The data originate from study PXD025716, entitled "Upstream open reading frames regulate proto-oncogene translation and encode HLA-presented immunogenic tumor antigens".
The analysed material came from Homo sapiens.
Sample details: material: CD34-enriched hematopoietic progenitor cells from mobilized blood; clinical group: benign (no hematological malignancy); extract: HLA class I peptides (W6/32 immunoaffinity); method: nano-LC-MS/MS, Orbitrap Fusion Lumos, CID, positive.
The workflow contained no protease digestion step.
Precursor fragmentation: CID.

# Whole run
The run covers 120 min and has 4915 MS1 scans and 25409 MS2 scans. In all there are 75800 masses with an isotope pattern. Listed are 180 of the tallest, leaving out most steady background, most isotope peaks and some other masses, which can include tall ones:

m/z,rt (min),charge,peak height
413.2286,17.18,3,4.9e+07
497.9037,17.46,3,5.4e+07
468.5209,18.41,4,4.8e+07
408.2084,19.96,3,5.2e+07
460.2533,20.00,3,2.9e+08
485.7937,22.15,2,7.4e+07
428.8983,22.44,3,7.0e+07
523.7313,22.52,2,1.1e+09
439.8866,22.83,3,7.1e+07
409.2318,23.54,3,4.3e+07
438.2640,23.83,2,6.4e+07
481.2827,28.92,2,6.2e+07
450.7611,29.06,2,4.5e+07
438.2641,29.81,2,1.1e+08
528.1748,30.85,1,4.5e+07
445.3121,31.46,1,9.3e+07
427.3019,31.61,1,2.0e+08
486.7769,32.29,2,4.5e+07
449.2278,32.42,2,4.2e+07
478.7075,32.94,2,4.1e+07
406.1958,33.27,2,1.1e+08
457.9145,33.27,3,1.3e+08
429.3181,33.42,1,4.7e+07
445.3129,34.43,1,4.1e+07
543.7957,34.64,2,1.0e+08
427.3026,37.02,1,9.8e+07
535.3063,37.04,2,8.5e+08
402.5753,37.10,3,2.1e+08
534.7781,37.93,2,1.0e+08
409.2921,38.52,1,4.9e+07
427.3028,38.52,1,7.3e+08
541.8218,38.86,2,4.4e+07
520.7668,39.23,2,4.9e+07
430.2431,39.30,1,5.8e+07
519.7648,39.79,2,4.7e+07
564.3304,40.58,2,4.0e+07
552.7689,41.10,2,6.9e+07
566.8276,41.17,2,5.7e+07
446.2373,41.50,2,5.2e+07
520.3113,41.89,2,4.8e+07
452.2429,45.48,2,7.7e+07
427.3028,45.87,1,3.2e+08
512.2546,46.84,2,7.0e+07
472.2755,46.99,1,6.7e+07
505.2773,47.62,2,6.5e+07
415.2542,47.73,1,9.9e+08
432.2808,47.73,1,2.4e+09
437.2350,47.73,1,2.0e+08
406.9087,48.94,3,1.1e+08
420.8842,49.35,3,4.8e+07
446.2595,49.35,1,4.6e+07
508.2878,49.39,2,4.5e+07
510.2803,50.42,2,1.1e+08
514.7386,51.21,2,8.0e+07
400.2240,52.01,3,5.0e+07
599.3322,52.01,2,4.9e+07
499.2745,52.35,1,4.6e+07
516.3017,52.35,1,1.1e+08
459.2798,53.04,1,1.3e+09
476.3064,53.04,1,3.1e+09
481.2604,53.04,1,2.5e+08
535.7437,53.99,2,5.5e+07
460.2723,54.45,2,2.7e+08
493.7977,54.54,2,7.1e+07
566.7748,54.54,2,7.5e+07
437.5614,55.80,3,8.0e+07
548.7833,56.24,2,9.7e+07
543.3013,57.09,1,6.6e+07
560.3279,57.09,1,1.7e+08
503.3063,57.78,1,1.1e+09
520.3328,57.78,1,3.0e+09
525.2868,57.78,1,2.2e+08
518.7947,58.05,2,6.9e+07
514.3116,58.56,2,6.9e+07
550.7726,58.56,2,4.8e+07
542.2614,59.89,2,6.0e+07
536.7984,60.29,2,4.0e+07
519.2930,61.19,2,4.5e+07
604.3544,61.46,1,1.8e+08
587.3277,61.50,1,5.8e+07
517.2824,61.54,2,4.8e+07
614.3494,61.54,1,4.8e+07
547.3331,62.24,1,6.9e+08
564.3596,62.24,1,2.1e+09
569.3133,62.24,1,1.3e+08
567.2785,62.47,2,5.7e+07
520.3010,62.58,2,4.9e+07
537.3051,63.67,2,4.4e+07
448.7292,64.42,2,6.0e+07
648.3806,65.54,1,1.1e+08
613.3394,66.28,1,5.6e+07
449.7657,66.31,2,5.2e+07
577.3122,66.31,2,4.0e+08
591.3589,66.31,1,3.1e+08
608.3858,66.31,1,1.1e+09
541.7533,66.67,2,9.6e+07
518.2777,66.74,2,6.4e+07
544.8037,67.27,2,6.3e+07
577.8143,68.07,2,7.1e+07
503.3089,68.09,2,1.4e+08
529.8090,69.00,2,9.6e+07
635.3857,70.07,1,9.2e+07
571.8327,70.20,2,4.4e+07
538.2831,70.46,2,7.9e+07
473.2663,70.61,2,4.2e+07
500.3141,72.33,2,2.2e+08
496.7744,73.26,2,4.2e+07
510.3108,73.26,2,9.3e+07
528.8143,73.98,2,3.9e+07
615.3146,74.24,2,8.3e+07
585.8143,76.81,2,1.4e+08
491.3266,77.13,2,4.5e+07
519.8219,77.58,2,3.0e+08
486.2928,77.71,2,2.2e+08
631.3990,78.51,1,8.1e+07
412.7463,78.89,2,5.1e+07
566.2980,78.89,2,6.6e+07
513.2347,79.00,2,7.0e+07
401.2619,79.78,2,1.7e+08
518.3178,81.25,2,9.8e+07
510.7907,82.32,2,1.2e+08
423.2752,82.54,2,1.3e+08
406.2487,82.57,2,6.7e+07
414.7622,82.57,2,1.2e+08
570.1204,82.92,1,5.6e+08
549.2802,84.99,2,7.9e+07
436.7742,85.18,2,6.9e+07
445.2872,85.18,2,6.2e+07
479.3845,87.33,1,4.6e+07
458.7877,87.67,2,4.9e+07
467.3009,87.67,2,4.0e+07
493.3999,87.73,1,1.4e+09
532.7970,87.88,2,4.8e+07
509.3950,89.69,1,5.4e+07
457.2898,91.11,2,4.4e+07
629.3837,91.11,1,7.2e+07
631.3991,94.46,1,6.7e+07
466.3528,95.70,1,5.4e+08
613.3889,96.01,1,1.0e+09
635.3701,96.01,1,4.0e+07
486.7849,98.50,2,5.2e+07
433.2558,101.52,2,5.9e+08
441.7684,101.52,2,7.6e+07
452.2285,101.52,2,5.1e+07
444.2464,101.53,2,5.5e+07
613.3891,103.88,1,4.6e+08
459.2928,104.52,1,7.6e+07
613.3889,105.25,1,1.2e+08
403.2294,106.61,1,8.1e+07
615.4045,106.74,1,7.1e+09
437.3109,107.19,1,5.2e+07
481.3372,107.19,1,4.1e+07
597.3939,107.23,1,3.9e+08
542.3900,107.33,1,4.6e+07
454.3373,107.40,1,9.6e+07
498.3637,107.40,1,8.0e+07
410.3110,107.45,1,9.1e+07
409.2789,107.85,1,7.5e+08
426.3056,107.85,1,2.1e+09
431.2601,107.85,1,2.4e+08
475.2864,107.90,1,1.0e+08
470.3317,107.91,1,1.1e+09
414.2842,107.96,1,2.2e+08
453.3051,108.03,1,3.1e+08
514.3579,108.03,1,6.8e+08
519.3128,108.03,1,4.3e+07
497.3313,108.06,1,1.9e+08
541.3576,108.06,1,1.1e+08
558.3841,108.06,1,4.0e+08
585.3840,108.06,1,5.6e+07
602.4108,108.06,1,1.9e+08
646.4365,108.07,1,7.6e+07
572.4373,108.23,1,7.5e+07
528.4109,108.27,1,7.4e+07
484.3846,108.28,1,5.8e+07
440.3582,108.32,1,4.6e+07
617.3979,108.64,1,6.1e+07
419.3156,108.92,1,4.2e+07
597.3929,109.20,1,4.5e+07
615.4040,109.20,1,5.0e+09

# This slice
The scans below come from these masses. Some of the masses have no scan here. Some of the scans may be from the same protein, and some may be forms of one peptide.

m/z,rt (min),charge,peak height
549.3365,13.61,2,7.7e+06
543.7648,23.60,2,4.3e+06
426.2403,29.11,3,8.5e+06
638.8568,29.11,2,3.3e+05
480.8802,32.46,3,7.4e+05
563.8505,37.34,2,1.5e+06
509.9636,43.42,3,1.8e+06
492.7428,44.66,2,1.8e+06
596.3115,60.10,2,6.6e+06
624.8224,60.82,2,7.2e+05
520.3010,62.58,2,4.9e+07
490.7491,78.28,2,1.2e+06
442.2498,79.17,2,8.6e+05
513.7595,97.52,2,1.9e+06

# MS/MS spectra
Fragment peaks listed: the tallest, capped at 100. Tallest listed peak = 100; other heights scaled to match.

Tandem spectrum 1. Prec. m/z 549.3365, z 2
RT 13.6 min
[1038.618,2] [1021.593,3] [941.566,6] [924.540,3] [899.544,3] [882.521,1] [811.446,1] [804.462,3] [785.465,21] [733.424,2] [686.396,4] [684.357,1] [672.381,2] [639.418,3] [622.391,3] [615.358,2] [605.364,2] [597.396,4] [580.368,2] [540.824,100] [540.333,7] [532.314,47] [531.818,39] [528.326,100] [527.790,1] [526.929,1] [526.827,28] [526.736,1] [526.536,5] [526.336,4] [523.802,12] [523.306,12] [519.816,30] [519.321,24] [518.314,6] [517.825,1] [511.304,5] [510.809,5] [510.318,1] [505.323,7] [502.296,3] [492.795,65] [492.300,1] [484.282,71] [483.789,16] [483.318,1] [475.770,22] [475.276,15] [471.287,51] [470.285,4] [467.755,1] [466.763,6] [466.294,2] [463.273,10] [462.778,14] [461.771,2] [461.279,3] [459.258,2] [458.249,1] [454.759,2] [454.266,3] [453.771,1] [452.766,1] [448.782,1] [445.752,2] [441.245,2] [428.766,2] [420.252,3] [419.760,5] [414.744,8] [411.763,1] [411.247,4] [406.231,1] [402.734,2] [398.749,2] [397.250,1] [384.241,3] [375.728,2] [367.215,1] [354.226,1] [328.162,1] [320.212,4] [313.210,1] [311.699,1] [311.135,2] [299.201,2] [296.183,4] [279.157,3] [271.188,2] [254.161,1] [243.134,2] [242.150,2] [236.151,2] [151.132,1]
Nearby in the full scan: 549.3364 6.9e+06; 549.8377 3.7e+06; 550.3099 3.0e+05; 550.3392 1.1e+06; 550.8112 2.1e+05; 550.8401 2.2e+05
Call: RRVARQAQL
Reliability: 99%
Could also be: none
Source protein: SH3 domain-binding protein 5 (SH3BP5, O60239)
Fragment ions:
y4: 459.26
y5: 615.36
y6: 686.40
y7: 785.47
y8: 941.57
y8(2+): 471.29
b2: 313.21
b4: 483.32
b5: 639.42
b5(2+): 320.21
b6(2+): 384.24
b7(2+): 419.76
b8(2+): 483.79
y2-18: 242.15
y2-17: 243.13
y4-18: 441.25
y8-17: 924.54
y8-17(2+): 462.78
b2-17: 296.18
b4-17: 466.29
b5-17: 622.39
b5-17(2+): 311.70
b6-17(2+): 375.73
b7-17(2+): 411.25
b8-17(2+): 475.28
p-18(2+): 540.33
p-17(2+): 540.82
QAQ internal: 328.16

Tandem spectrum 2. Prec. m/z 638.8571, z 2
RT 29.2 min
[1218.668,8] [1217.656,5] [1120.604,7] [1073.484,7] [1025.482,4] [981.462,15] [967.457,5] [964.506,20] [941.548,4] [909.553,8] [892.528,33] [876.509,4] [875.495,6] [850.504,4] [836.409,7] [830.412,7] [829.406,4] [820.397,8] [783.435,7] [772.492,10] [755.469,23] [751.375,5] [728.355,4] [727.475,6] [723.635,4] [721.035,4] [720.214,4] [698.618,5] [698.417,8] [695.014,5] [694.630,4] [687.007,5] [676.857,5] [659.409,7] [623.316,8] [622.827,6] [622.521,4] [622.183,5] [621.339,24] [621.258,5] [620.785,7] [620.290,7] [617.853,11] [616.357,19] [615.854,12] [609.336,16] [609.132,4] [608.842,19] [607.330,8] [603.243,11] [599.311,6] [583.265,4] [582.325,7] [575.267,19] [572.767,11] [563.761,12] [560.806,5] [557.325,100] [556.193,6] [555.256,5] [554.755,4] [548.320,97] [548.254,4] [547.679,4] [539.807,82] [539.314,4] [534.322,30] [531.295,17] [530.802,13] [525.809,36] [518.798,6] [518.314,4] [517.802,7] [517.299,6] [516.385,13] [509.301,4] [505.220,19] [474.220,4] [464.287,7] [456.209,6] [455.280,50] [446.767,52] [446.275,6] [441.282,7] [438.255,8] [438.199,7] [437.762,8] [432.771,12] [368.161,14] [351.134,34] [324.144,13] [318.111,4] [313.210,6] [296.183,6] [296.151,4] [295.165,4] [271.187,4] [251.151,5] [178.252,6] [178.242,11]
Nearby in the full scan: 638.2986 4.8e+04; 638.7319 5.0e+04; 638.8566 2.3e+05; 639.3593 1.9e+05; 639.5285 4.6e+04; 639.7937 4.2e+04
Call: RRKAFLHWY
Reliability: 99%
Could also be: none
Source protein: Tubulin beta chain (TUBB, P07437) (or a close relative)
Fragment ions:
y2: 368.16
y3: 505.22
y6: 836.41
y7: 964.51
y8: 1120.60
y8(2+): 560.81
b2: 313.21
b5: 659.41
b6: 772.49
b7: 909.55
b7(2+): 455.28
b8(2+): 548.32
b2-17: 296.18
b6-17: 755.47
b7-17: 892.53
b7-18(2+): 446.28
b7-17(2+): 446.77
b8-18(2+): 539.31
b8-17(2+): 539.81

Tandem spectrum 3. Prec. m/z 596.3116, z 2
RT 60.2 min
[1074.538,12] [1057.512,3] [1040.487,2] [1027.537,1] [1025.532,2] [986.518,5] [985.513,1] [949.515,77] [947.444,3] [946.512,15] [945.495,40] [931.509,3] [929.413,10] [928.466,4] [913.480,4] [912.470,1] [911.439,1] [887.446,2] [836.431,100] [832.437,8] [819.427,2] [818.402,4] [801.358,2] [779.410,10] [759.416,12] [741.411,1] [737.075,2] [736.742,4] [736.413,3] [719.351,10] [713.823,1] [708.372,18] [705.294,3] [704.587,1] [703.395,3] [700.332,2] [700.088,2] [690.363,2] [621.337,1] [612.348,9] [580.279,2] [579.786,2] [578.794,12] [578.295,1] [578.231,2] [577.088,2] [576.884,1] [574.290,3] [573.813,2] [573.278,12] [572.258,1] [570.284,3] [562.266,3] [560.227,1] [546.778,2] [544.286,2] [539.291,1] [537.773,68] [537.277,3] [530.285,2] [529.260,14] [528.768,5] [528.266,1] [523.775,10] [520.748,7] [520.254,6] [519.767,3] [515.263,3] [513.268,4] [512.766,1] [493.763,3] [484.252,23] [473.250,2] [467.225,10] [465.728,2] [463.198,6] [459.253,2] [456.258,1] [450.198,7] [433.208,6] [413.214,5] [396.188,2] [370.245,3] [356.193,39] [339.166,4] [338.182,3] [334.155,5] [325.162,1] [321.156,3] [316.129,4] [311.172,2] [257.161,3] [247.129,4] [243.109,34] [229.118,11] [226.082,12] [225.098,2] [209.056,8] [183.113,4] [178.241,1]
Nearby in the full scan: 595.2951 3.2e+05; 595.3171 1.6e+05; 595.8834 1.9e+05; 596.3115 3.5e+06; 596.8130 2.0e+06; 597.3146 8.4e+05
Call: NQIGAKFWEV
Reliability: 99%
Could also be: none
Source protein: Tubulin beta chain (TUBB, P07437) (or a close relative)
Fragment ions:
y2: 247.13
y3: 433.21
y4: 580.28
y5: 708.37
y6: 779.41
y7: 836.43
y8: 949.52
y9(2+): 539.29
b2: 243.11
b3: 356.19
b4: 413.21
b5: 484.25
b6: 612.35
b7: 759.42
b8: 945.50
b8(2+): 473.25
b9: 1074.54
b9(2+): 537.77
y2-18: 229.12
y4-18: 562.27
y5-18: 690.36
y8-18: 931.51
y9-18(2+): 530.29
b2-18: 225.10
b2-17: 226.08
b3-18: 338.18
b3-17: 339.17
b4-17: 396.19
b5-17: 467.23
b7-18: 741.41
b8-17: 928.47
b9-17: 1057.51
b9-18(2+): 528.77
b9-17(2+): 529.26
a5: 456.26
GAK internal: 257.16
WE internal: 316.13
FW internal: 334.16
IGAK internal: 370.25
FWE internal: 463.20

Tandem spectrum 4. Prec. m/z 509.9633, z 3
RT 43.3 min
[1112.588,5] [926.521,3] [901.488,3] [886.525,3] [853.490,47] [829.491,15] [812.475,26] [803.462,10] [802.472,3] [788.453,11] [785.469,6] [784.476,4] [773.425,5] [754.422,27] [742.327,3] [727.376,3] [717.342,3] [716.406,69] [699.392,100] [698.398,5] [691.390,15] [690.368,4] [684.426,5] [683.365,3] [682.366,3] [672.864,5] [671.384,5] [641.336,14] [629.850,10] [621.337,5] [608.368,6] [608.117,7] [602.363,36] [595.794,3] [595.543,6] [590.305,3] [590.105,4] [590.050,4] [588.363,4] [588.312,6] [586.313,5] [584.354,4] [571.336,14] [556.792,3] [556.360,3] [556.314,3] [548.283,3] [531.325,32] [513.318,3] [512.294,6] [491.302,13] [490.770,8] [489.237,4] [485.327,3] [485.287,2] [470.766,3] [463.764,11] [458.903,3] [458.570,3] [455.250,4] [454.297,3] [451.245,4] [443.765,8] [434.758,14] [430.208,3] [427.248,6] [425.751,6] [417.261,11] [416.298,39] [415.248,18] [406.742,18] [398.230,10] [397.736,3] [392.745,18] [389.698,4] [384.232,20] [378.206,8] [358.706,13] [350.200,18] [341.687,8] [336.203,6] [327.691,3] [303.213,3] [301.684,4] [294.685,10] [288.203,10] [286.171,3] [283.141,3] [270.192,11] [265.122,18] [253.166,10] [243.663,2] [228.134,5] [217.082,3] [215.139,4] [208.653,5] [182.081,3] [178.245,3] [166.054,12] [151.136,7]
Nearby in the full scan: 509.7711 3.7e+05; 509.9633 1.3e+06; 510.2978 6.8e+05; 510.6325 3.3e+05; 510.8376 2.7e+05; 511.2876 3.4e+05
Call: LRFPGQLNADLRK
Reliability: 98%
Could also be: none
Source protein: Tubulin beta chain (TUBB, P07437) (or a close relative)
Fragment ions:
y2: 303.21
y3: 416.30
y3(2+): 208.65
y4: 531.33
y5: 602.36
y5(2+): 301.68
y6: 716.41
y6(2+): 358.71
y7: 829.49
y7(2+): 415.25
y10(2+): 556.31
y11(2+): 629.85
b2: 270.19
b3: 417.26
b5: 571.34
b5(2+): 286.17
b6: 699.39
b6(2+): 350.20
b7: 812.48
b7(2+): 406.74
b8: 926.52
b8(2+): 463.76
b10: 1112.59
b10(2+): 556.79
b12(2+): 691.39
y4-18: 513.32
y5-18: 584.35
y6-18: 698.40
y8-17(2+): 470.77
y11-17(2+): 621.34
b2-17: 253.17
b6-17: 682.37
b6-17(2+): 341.69
b7-18(2+): 397.74
b7-17(2+): 398.23
b8-17(2+): 455.25
b9-17(2+): 490.77
b10-17(2+): 548.28
LN internal: 228.13
PGQ internal: 283.14
FPGQ internal: 430.21

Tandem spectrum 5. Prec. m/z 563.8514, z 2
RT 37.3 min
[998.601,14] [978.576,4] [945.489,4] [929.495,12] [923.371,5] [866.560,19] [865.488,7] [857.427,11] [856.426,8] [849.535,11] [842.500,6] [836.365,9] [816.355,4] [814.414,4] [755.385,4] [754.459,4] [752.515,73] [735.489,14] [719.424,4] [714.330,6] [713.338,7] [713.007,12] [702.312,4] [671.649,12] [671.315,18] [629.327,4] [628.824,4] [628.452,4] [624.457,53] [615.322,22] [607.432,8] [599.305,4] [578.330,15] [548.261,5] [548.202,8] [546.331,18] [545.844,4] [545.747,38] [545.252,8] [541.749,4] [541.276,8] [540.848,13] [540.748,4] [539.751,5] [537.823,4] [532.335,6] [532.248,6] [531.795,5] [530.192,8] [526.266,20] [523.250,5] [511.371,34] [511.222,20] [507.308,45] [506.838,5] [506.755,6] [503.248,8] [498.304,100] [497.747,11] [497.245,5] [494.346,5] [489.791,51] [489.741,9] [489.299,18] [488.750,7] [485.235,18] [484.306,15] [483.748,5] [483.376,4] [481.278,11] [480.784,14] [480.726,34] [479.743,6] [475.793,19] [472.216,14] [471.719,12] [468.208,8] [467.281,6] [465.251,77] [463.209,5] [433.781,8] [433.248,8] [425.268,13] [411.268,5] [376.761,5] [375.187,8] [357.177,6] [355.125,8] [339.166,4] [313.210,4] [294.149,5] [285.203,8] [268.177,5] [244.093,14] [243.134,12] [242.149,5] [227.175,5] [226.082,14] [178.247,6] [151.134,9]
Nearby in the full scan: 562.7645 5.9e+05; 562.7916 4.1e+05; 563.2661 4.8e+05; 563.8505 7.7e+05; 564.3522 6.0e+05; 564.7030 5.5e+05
Call: KRLLLQNEL
Reliability: 99%
Could also be: none
Source protein: Rho-associated protein kinase 1 (ROCK1, Q13464)
Fragment ions:
y3: 375.19
y4: 503.25
y7: 842.50
y8: 998.60
b2: 285.20
b4: 511.37
b5: 624.46
b6: 752.52
b6(2+): 376.76
b7: 866.56
b7(2+): 433.78
b8(2+): 498.30
y2-18: 243.13
y3-18: 357.18
y4-18: 485.24
y5-17: 599.31
b2-17: 268.18
b4-17: 494.35
b5-17: 607.43
b6-17: 735.49
b7-17: 849.54
b7-17(2+): 425.27
b8-17: 978.58
b8-18(2+): 489.30
b8-17(2+): 489.79
a4: 483.38

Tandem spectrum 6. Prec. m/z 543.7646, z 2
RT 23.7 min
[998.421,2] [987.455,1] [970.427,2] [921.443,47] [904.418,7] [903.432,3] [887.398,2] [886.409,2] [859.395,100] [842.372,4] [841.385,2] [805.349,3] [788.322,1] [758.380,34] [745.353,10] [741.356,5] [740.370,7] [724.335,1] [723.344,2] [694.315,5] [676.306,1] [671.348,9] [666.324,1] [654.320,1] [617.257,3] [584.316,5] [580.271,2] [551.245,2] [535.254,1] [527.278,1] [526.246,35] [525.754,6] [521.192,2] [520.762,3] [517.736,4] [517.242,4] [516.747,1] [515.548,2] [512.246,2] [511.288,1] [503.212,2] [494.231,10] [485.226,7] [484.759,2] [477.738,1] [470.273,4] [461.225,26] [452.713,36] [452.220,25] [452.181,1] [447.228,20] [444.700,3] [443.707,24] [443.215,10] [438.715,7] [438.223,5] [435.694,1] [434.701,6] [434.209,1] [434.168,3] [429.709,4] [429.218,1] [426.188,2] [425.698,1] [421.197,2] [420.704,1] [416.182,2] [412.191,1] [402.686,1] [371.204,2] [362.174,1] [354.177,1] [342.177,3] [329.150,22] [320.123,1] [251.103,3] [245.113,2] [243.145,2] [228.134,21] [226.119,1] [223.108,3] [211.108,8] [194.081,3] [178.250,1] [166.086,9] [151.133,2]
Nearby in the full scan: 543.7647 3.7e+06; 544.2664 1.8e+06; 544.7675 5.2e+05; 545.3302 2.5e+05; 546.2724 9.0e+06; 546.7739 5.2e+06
Call: VQNKNSSYF
Reliability: 99%
Could also be: none
Source protein: Tubulin beta chain (TUBB, P07437) (or a close relative)
Fragment ions:
y1: 166.09
y2: 329.15
y3: 416.18
y4: 503.21
y5: 617.26
y6: 745.35
y7: 859.40
y8: 987.46
y8(2+): 494.23
b2: 228.13
b3: 342.18
b4: 470.27
b5: 584.32
b6: 671.35
b7: 758.38
b8: 921.44
b8(2+): 461.23
y7-18: 841.39
y7-17: 842.37
y7-18(2+): 421.20
y8-17: 970.43
y8-18(2+): 485.23
b2-17: 211.11
b6-17: 654.32
b7-18: 740.37
b7-17: 741.36
b8-18: 903.43
b8-17: 904.42
b8-18(2+): 452.22
b8-17(2+): 452.71
p-17(2+): 535.25
SY-28 internal: 223.11
NK internal: 243.15
SY internal: 251.10
QNK internal: 371.20
NSSY internal: 452.18

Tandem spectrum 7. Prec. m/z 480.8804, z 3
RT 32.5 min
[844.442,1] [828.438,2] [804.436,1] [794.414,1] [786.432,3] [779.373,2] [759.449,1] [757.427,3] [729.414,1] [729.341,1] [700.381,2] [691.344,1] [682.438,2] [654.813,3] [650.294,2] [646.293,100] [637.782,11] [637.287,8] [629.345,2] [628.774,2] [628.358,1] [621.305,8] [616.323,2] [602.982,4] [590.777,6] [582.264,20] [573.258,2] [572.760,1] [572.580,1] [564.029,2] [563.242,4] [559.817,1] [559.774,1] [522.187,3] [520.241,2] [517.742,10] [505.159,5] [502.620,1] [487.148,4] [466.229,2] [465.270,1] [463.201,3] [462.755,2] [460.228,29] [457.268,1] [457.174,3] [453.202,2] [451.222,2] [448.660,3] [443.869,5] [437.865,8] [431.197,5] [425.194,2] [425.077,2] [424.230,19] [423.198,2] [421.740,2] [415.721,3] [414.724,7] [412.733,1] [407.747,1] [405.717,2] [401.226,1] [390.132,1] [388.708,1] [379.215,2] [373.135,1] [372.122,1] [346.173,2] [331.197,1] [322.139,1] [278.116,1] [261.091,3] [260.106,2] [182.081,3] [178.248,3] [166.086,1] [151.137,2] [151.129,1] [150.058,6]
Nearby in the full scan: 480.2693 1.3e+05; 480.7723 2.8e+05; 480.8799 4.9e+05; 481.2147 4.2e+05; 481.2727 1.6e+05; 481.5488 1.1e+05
Call: GRMSMKEVDEQM
Reliability: 99%
Could also be: none
Source protein: Tubulin beta chain (TUBB, P07437) (or a close relative)
Fragment ions:
y1: 150.06
y2: 278.12
y4: 522.19
b5: 563.24
b6: 691.34
b6(2+): 346.17
b8(2+): 460.23
b9(2+): 517.74
b10(2+): 582.26
b11(2+): 646.29
y2-18: 260.11
y2-17: 261.09
y3-17: 390.13
y4-17: 505.16
b8-18(2+): 451.22
b10-18(2+): 573.26
b11-18(2+): 637.29
b11-17(2+): 637.78
DEQ internal: 373.14

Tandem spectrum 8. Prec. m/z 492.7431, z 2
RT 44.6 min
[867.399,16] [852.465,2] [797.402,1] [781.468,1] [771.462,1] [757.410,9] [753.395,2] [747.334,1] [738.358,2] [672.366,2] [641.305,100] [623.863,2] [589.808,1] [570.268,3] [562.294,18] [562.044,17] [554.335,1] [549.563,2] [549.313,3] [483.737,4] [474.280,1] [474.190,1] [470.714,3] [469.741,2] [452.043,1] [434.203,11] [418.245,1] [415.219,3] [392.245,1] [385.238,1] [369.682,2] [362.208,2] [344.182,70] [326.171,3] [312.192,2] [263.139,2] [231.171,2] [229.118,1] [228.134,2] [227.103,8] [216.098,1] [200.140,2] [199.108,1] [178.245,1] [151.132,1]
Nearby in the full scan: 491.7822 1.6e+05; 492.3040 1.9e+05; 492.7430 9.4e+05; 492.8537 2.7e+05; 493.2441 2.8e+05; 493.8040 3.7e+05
Call: HVADFAPEV
Reliability: 99%
Could also be: none
Source protein: Bifunctional glutamate/proline--tRNA ligase (EPRS1, P07814)
Fragment ions:
y3: 344.18
y4: 415.22
b5: 570.27
b6: 641.31
b7: 738.36
b7(2+): 369.68
b8: 867.40
b8(2+): 434.20
y2-18: 229.12
y3-18: 326.17
p-18(2+): 483.74
PE-28 internal: 199.11
PE internal: 227.10

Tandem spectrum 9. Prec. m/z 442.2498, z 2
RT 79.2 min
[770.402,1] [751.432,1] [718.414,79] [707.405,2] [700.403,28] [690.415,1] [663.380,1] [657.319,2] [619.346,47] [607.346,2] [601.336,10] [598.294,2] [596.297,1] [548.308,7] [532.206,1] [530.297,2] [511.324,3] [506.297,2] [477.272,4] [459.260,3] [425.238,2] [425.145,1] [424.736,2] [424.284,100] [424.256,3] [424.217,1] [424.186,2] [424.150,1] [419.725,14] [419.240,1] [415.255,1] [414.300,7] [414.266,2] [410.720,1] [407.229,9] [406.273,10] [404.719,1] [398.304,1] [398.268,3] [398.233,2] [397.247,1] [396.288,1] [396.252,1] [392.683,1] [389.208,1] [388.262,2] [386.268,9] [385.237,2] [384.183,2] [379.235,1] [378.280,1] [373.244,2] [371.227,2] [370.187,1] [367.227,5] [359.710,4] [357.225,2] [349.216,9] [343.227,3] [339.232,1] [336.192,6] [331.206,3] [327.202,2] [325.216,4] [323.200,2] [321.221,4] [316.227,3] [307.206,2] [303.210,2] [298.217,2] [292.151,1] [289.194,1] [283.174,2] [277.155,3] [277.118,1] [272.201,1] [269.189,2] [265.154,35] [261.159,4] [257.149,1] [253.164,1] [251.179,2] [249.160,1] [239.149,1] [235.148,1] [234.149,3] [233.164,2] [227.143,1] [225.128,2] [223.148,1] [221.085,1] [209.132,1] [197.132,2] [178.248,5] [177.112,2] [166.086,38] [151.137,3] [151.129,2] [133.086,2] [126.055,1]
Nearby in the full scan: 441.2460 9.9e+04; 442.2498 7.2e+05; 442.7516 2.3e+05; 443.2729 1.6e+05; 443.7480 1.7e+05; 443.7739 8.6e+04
Call: YLTVAAVF
Reliability: 99%
Could also be: none
Source protein: Tubulin beta chain (TUBB, P07437) (or a close relative)
Fragment ions:
y1: 166.09
y2: 265.15
y3: 336.19
y4: 407.23
y5: 506.30
y6: 607.35
b2: 277.16
b4: 477.27
b5: 548.31
b6: 619.35
b7: 718.41
b4-18: 459.26
b5-18: 530.30
b6-18: 601.34
b7-18: 700.40
a2: 249.16
a7: 690.42

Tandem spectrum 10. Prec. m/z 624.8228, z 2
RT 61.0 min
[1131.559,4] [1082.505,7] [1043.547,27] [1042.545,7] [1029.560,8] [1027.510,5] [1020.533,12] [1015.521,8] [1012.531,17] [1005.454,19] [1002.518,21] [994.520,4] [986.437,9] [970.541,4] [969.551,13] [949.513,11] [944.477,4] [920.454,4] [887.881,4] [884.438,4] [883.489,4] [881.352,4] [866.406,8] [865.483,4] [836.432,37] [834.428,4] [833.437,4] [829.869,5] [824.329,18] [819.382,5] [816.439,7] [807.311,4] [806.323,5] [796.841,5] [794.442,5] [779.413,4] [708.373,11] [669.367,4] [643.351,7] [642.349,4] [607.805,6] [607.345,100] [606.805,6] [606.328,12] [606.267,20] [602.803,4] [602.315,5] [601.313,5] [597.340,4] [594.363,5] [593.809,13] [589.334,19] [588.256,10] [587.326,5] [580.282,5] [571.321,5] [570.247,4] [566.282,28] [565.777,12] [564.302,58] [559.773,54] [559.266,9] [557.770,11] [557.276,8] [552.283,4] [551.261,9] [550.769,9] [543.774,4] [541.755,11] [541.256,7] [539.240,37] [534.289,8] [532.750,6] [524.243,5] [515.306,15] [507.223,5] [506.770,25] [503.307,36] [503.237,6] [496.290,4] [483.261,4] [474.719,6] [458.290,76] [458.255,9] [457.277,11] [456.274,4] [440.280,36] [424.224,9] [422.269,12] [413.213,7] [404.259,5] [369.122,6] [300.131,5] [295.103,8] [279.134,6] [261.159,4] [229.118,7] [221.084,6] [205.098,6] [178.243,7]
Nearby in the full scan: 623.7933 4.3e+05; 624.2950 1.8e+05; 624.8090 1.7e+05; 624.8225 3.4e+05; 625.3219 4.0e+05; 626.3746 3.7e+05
Compared with scan 3, this peptide measures about 57.02 Da heavier. The peaks in common include that scan's y4, y5, y6, y7 and y8. Moved by the same mass: that scan's b2 to 300.13 (b3 here), b3 to 413.21 (b4 here), b6 to 669.37 (b7 here), b7 to 816.44 (b8 here), b8 to 1002.52 (b9 here).
Call: GNQIGAKFWEV
Reliability: 90%
Could also be: none
Source protein: Tubulin beta chain (TUBB, P07437) (or a close relative)
Fragment ions:
y4: 580.28
y5: 708.37
y6: 779.41
y7: 836.43
y8: 949.51
b3: 300.13
b4: 413.21
b7: 669.37
b8: 816.44
b9: 1002.52
b10: 1131.56
b10(2+): 566.28
y2-18: 229.12
b6-17: 524.24
b10-18(2+): 557.28
b10-17(2+): 557.77

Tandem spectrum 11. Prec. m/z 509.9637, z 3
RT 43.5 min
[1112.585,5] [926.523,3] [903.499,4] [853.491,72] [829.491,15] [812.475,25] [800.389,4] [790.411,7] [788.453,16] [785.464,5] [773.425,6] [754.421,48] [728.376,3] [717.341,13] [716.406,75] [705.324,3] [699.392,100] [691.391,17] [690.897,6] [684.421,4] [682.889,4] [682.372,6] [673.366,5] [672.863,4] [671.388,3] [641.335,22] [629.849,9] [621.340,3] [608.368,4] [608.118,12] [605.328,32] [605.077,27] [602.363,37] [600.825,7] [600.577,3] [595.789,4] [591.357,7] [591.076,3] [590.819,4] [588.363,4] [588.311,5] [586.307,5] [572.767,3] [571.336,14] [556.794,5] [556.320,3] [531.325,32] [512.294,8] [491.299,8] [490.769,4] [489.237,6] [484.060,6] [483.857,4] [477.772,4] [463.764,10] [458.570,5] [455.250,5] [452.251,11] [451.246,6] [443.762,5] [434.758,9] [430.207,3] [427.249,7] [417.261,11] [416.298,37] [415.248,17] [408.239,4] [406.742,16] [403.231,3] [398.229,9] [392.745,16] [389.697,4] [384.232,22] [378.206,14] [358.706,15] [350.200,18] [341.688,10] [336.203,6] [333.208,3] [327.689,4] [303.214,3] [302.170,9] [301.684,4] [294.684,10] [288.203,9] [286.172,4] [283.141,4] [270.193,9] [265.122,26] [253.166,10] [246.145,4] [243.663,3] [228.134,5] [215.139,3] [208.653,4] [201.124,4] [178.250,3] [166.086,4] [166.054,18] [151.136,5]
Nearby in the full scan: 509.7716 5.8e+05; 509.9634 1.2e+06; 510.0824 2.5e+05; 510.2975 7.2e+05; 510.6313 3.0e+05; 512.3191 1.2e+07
The same precursor as scan 4 and at about the same time. Recurring here: scan 4's y5, y5(2+), y6, y6(2+), y7, y7(2+), y10(2+) and y11(2+).
Call: LRFPGQLNADLRK
Reliability: 98%
Could also be: none
Source protein: Tubulin beta chain (TUBB, P07437) (or a close relative)
Fragment ions:
y2: 303.21
y3: 416.30
y3(2+): 208.65
y4: 531.33
y5: 602.36
y5(2+): 301.68
y6: 716.41
y6(2+): 358.71
y7: 829.49
y7(2+): 415.25
y10(2+): 556.32
y11(2+): 629.85
b2: 270.19
b3: 417.26
b5: 571.34
b5(2+): 286.17
b6: 699.39
b6(2+): 350.20
b7: 812.48
b7(2+): 406.74
b8: 926.52
b8(2+): 463.76
b10: 1112.59
b10(2+): 556.79
b12(2+): 691.39
y11-17(2+): 621.34
b2-17: 253.17
b6-17: 682.37
b6-17(2+): 341.69
b7-17(2+): 398.23
b8-17(2+): 455.25
b9-17(2+): 490.77
LN internal: 228.13
PGQ internal: 283.14
FPGQ internal: 430.21

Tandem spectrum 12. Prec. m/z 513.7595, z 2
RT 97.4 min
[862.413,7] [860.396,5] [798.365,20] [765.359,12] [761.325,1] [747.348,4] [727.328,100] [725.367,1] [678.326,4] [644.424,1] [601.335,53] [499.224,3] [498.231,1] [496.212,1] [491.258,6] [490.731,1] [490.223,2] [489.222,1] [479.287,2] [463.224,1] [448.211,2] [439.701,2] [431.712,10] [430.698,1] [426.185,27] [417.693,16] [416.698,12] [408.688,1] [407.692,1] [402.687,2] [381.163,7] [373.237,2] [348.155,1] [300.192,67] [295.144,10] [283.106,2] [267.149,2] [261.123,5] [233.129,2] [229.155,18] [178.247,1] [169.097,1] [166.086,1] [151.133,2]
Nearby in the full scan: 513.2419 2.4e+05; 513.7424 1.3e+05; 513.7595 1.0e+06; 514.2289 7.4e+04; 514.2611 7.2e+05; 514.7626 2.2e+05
Call: FFMPGFAPL
Reliability: 99%
Could also be: none
Source protein: Tubulin beta chain (TUBB, P07437) (or a close relative)
Fragment ions:
y2: 229.16
y3: 300.19
y6: 601.34
b2: 295.14
b3: 426.19
b6: 727.33
b7: 798.37
a2: 267.15
AP internal: 169.10

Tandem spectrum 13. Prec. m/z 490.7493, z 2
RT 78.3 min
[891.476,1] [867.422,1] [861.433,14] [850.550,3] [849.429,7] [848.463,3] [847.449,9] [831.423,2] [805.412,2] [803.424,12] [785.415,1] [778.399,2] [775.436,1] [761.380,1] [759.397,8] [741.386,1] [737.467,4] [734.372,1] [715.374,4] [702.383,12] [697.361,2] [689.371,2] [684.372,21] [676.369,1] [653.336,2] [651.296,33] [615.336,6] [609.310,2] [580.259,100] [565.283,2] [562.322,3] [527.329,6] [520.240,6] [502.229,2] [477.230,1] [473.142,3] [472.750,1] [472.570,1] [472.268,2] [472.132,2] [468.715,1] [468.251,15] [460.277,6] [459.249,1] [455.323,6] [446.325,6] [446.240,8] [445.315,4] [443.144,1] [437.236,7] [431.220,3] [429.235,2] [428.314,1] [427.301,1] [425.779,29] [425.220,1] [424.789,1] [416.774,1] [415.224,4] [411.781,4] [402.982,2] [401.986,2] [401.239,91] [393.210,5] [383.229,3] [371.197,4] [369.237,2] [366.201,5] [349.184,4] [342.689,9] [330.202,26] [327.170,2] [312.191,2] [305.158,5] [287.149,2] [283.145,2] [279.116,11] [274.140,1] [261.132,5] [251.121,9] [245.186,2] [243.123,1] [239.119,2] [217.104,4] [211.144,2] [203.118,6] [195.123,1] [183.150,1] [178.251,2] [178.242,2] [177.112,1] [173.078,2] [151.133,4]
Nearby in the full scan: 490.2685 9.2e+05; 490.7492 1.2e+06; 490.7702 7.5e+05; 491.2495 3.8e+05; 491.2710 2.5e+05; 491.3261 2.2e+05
Call: FMPGFAPLT
Reliability: 98%
Could also be: none
Source protein: Tubulin beta chain (TUBB, P07437) (or a close relative)
Fragment ions:
y3: 330.20
y4: 401.24
y7: 702.38
b2: 279.12
b5: 580.26
b6: 651.30
b8: 861.43
y3-18: 312.19
y4-18: 383.23
y7-18: 684.37
a2: 251.12
PL-28 internal: 183.15
PL internal: 211.14

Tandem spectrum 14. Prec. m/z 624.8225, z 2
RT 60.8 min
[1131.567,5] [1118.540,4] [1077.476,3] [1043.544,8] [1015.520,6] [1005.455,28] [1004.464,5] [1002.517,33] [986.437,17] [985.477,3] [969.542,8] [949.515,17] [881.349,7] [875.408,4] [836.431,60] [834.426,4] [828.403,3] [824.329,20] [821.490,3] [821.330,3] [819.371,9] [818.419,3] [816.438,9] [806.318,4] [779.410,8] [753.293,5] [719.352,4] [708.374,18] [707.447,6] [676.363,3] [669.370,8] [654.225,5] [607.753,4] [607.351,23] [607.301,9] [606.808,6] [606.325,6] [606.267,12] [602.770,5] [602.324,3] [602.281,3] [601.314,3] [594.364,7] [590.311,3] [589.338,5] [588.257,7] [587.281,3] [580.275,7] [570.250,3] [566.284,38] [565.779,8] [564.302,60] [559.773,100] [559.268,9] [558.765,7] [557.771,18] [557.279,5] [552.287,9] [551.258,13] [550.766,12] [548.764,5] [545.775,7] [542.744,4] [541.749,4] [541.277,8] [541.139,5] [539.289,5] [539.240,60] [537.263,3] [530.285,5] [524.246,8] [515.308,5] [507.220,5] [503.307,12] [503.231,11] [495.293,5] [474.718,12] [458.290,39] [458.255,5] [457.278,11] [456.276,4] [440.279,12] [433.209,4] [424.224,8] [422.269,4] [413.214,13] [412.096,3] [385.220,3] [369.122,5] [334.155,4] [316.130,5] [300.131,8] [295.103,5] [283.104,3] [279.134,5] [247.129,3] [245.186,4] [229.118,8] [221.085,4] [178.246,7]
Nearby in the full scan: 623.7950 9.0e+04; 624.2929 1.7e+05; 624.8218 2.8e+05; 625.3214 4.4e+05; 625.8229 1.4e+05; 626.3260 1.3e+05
Same precursor as scan 10 and at about the same time. Recurring here: scan 10's b9, b10, b10(2+), y4, y5, y6, y7 and y8.
Call: GNQIGAKFWEV
Reliability: 99%
Could also be: none
Source protein: Tubulin beta chain (TUBB, P07437) (or a close relative)
Fragment ions:
y2: 247.13
y3: 433.21
y4: 580.28
y5: 708.37
y6: 779.41
y7: 836.43
y8: 949.52
y9(2+): 539.29
b3: 300.13
b4: 413.21
b6: 541.28
b7: 669.37
b8: 816.44
b9: 1002.52
b10: 1131.57
b10(2+): 566.28
y2-18: 229.12
y7-18: 818.42
y9-18(2+): 530.29
b3-17: 283.10
b6-17: 524.25
b10-18(2+): 557.28
b10-17(2+): 557.77
a4: 385.22

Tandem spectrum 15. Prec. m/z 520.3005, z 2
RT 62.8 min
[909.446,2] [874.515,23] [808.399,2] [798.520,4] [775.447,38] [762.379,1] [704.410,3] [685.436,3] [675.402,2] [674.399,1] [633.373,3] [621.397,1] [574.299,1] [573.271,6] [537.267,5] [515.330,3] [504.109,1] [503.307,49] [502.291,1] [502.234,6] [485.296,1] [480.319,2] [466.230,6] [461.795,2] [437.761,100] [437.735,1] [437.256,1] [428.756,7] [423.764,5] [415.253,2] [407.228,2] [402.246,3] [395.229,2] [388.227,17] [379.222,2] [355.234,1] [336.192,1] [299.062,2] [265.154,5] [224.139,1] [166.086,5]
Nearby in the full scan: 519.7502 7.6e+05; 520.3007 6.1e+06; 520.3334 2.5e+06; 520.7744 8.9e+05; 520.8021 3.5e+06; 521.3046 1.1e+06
Relative to scan 9, this peptide measures about 156.10 Da heavier. The peaks in common include scan 9's y1, y2, y3 and y4. Shifted by that mass: scan 9's b4 to 633.37 (b5 here), b5 to 704.41 (b6 here), b6 to 775.45 (b7 here), b7 to 874.52 (b8 here).
Call: RYLTVAAVF
Reliability: 99%
Could also be: none
Source protein: Tubulin beta chain (TUBB, P07437) (or a close relative)
Fragment ions:
y1: 166.09
y2: 265.15
y3: 336.19
y4: 407.23
b5: 633.37
b6: 704.41
b7: 775.45
b7(2+): 388.23
b8: 874.52
b8(2+): 437.76
b7-18(2+): 379.22
b8-18(2+): 428.76
Probably mixed in: QLLGLIQRV [z=2] - b3 355.23, y3 402.25, y4 515.33, y6 685.44, y7 798.52

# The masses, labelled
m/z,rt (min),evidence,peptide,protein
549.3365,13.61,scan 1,RRVARQAQL,SH3BP5
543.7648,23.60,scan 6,VQNKNSSYF,TUBB (or a close relative)
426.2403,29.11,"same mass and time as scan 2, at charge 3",RRKAFLHWY,TUBB (or a close relative)
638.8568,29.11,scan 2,RRKAFLHWY,TUBB (or a close relative)
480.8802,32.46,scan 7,GRMSMKEVDEQM,TUBB (or a close relative)
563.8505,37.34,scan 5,KRLLLQNEL,ROCK1
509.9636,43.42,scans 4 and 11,LRFPGQLNADLRK,TUBB (or a close relative)
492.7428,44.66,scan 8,HVADFAPEV,EPRS1
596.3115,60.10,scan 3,NQIGAKFWEV,TUBB (or a close relative)
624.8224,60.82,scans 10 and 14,GNQIGAKFWEV,TUBB (or a close relative)
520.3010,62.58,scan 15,RYLTVAAVF,TUBB (or a close relative)
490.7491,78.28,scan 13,FMPGFAPLT,TUBB (or a close relative)
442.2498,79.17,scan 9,YLTVAAVF,TUBB (or a close relative)
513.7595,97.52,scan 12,FFMPGFAPL,TUBB (or a close relative)

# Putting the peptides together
- Scans 2, 3, 4, 6, 7, 9, 10, 11, 12, 13, 14 and 15: 10 peptides of Tubulin beta chain (TUBB, P07437). These scans cover residues 13-23, 240-252, 265-274, 309-317, 319-330, 333-341 and 390-398 of its 444 residues. Each could also come from a close relative.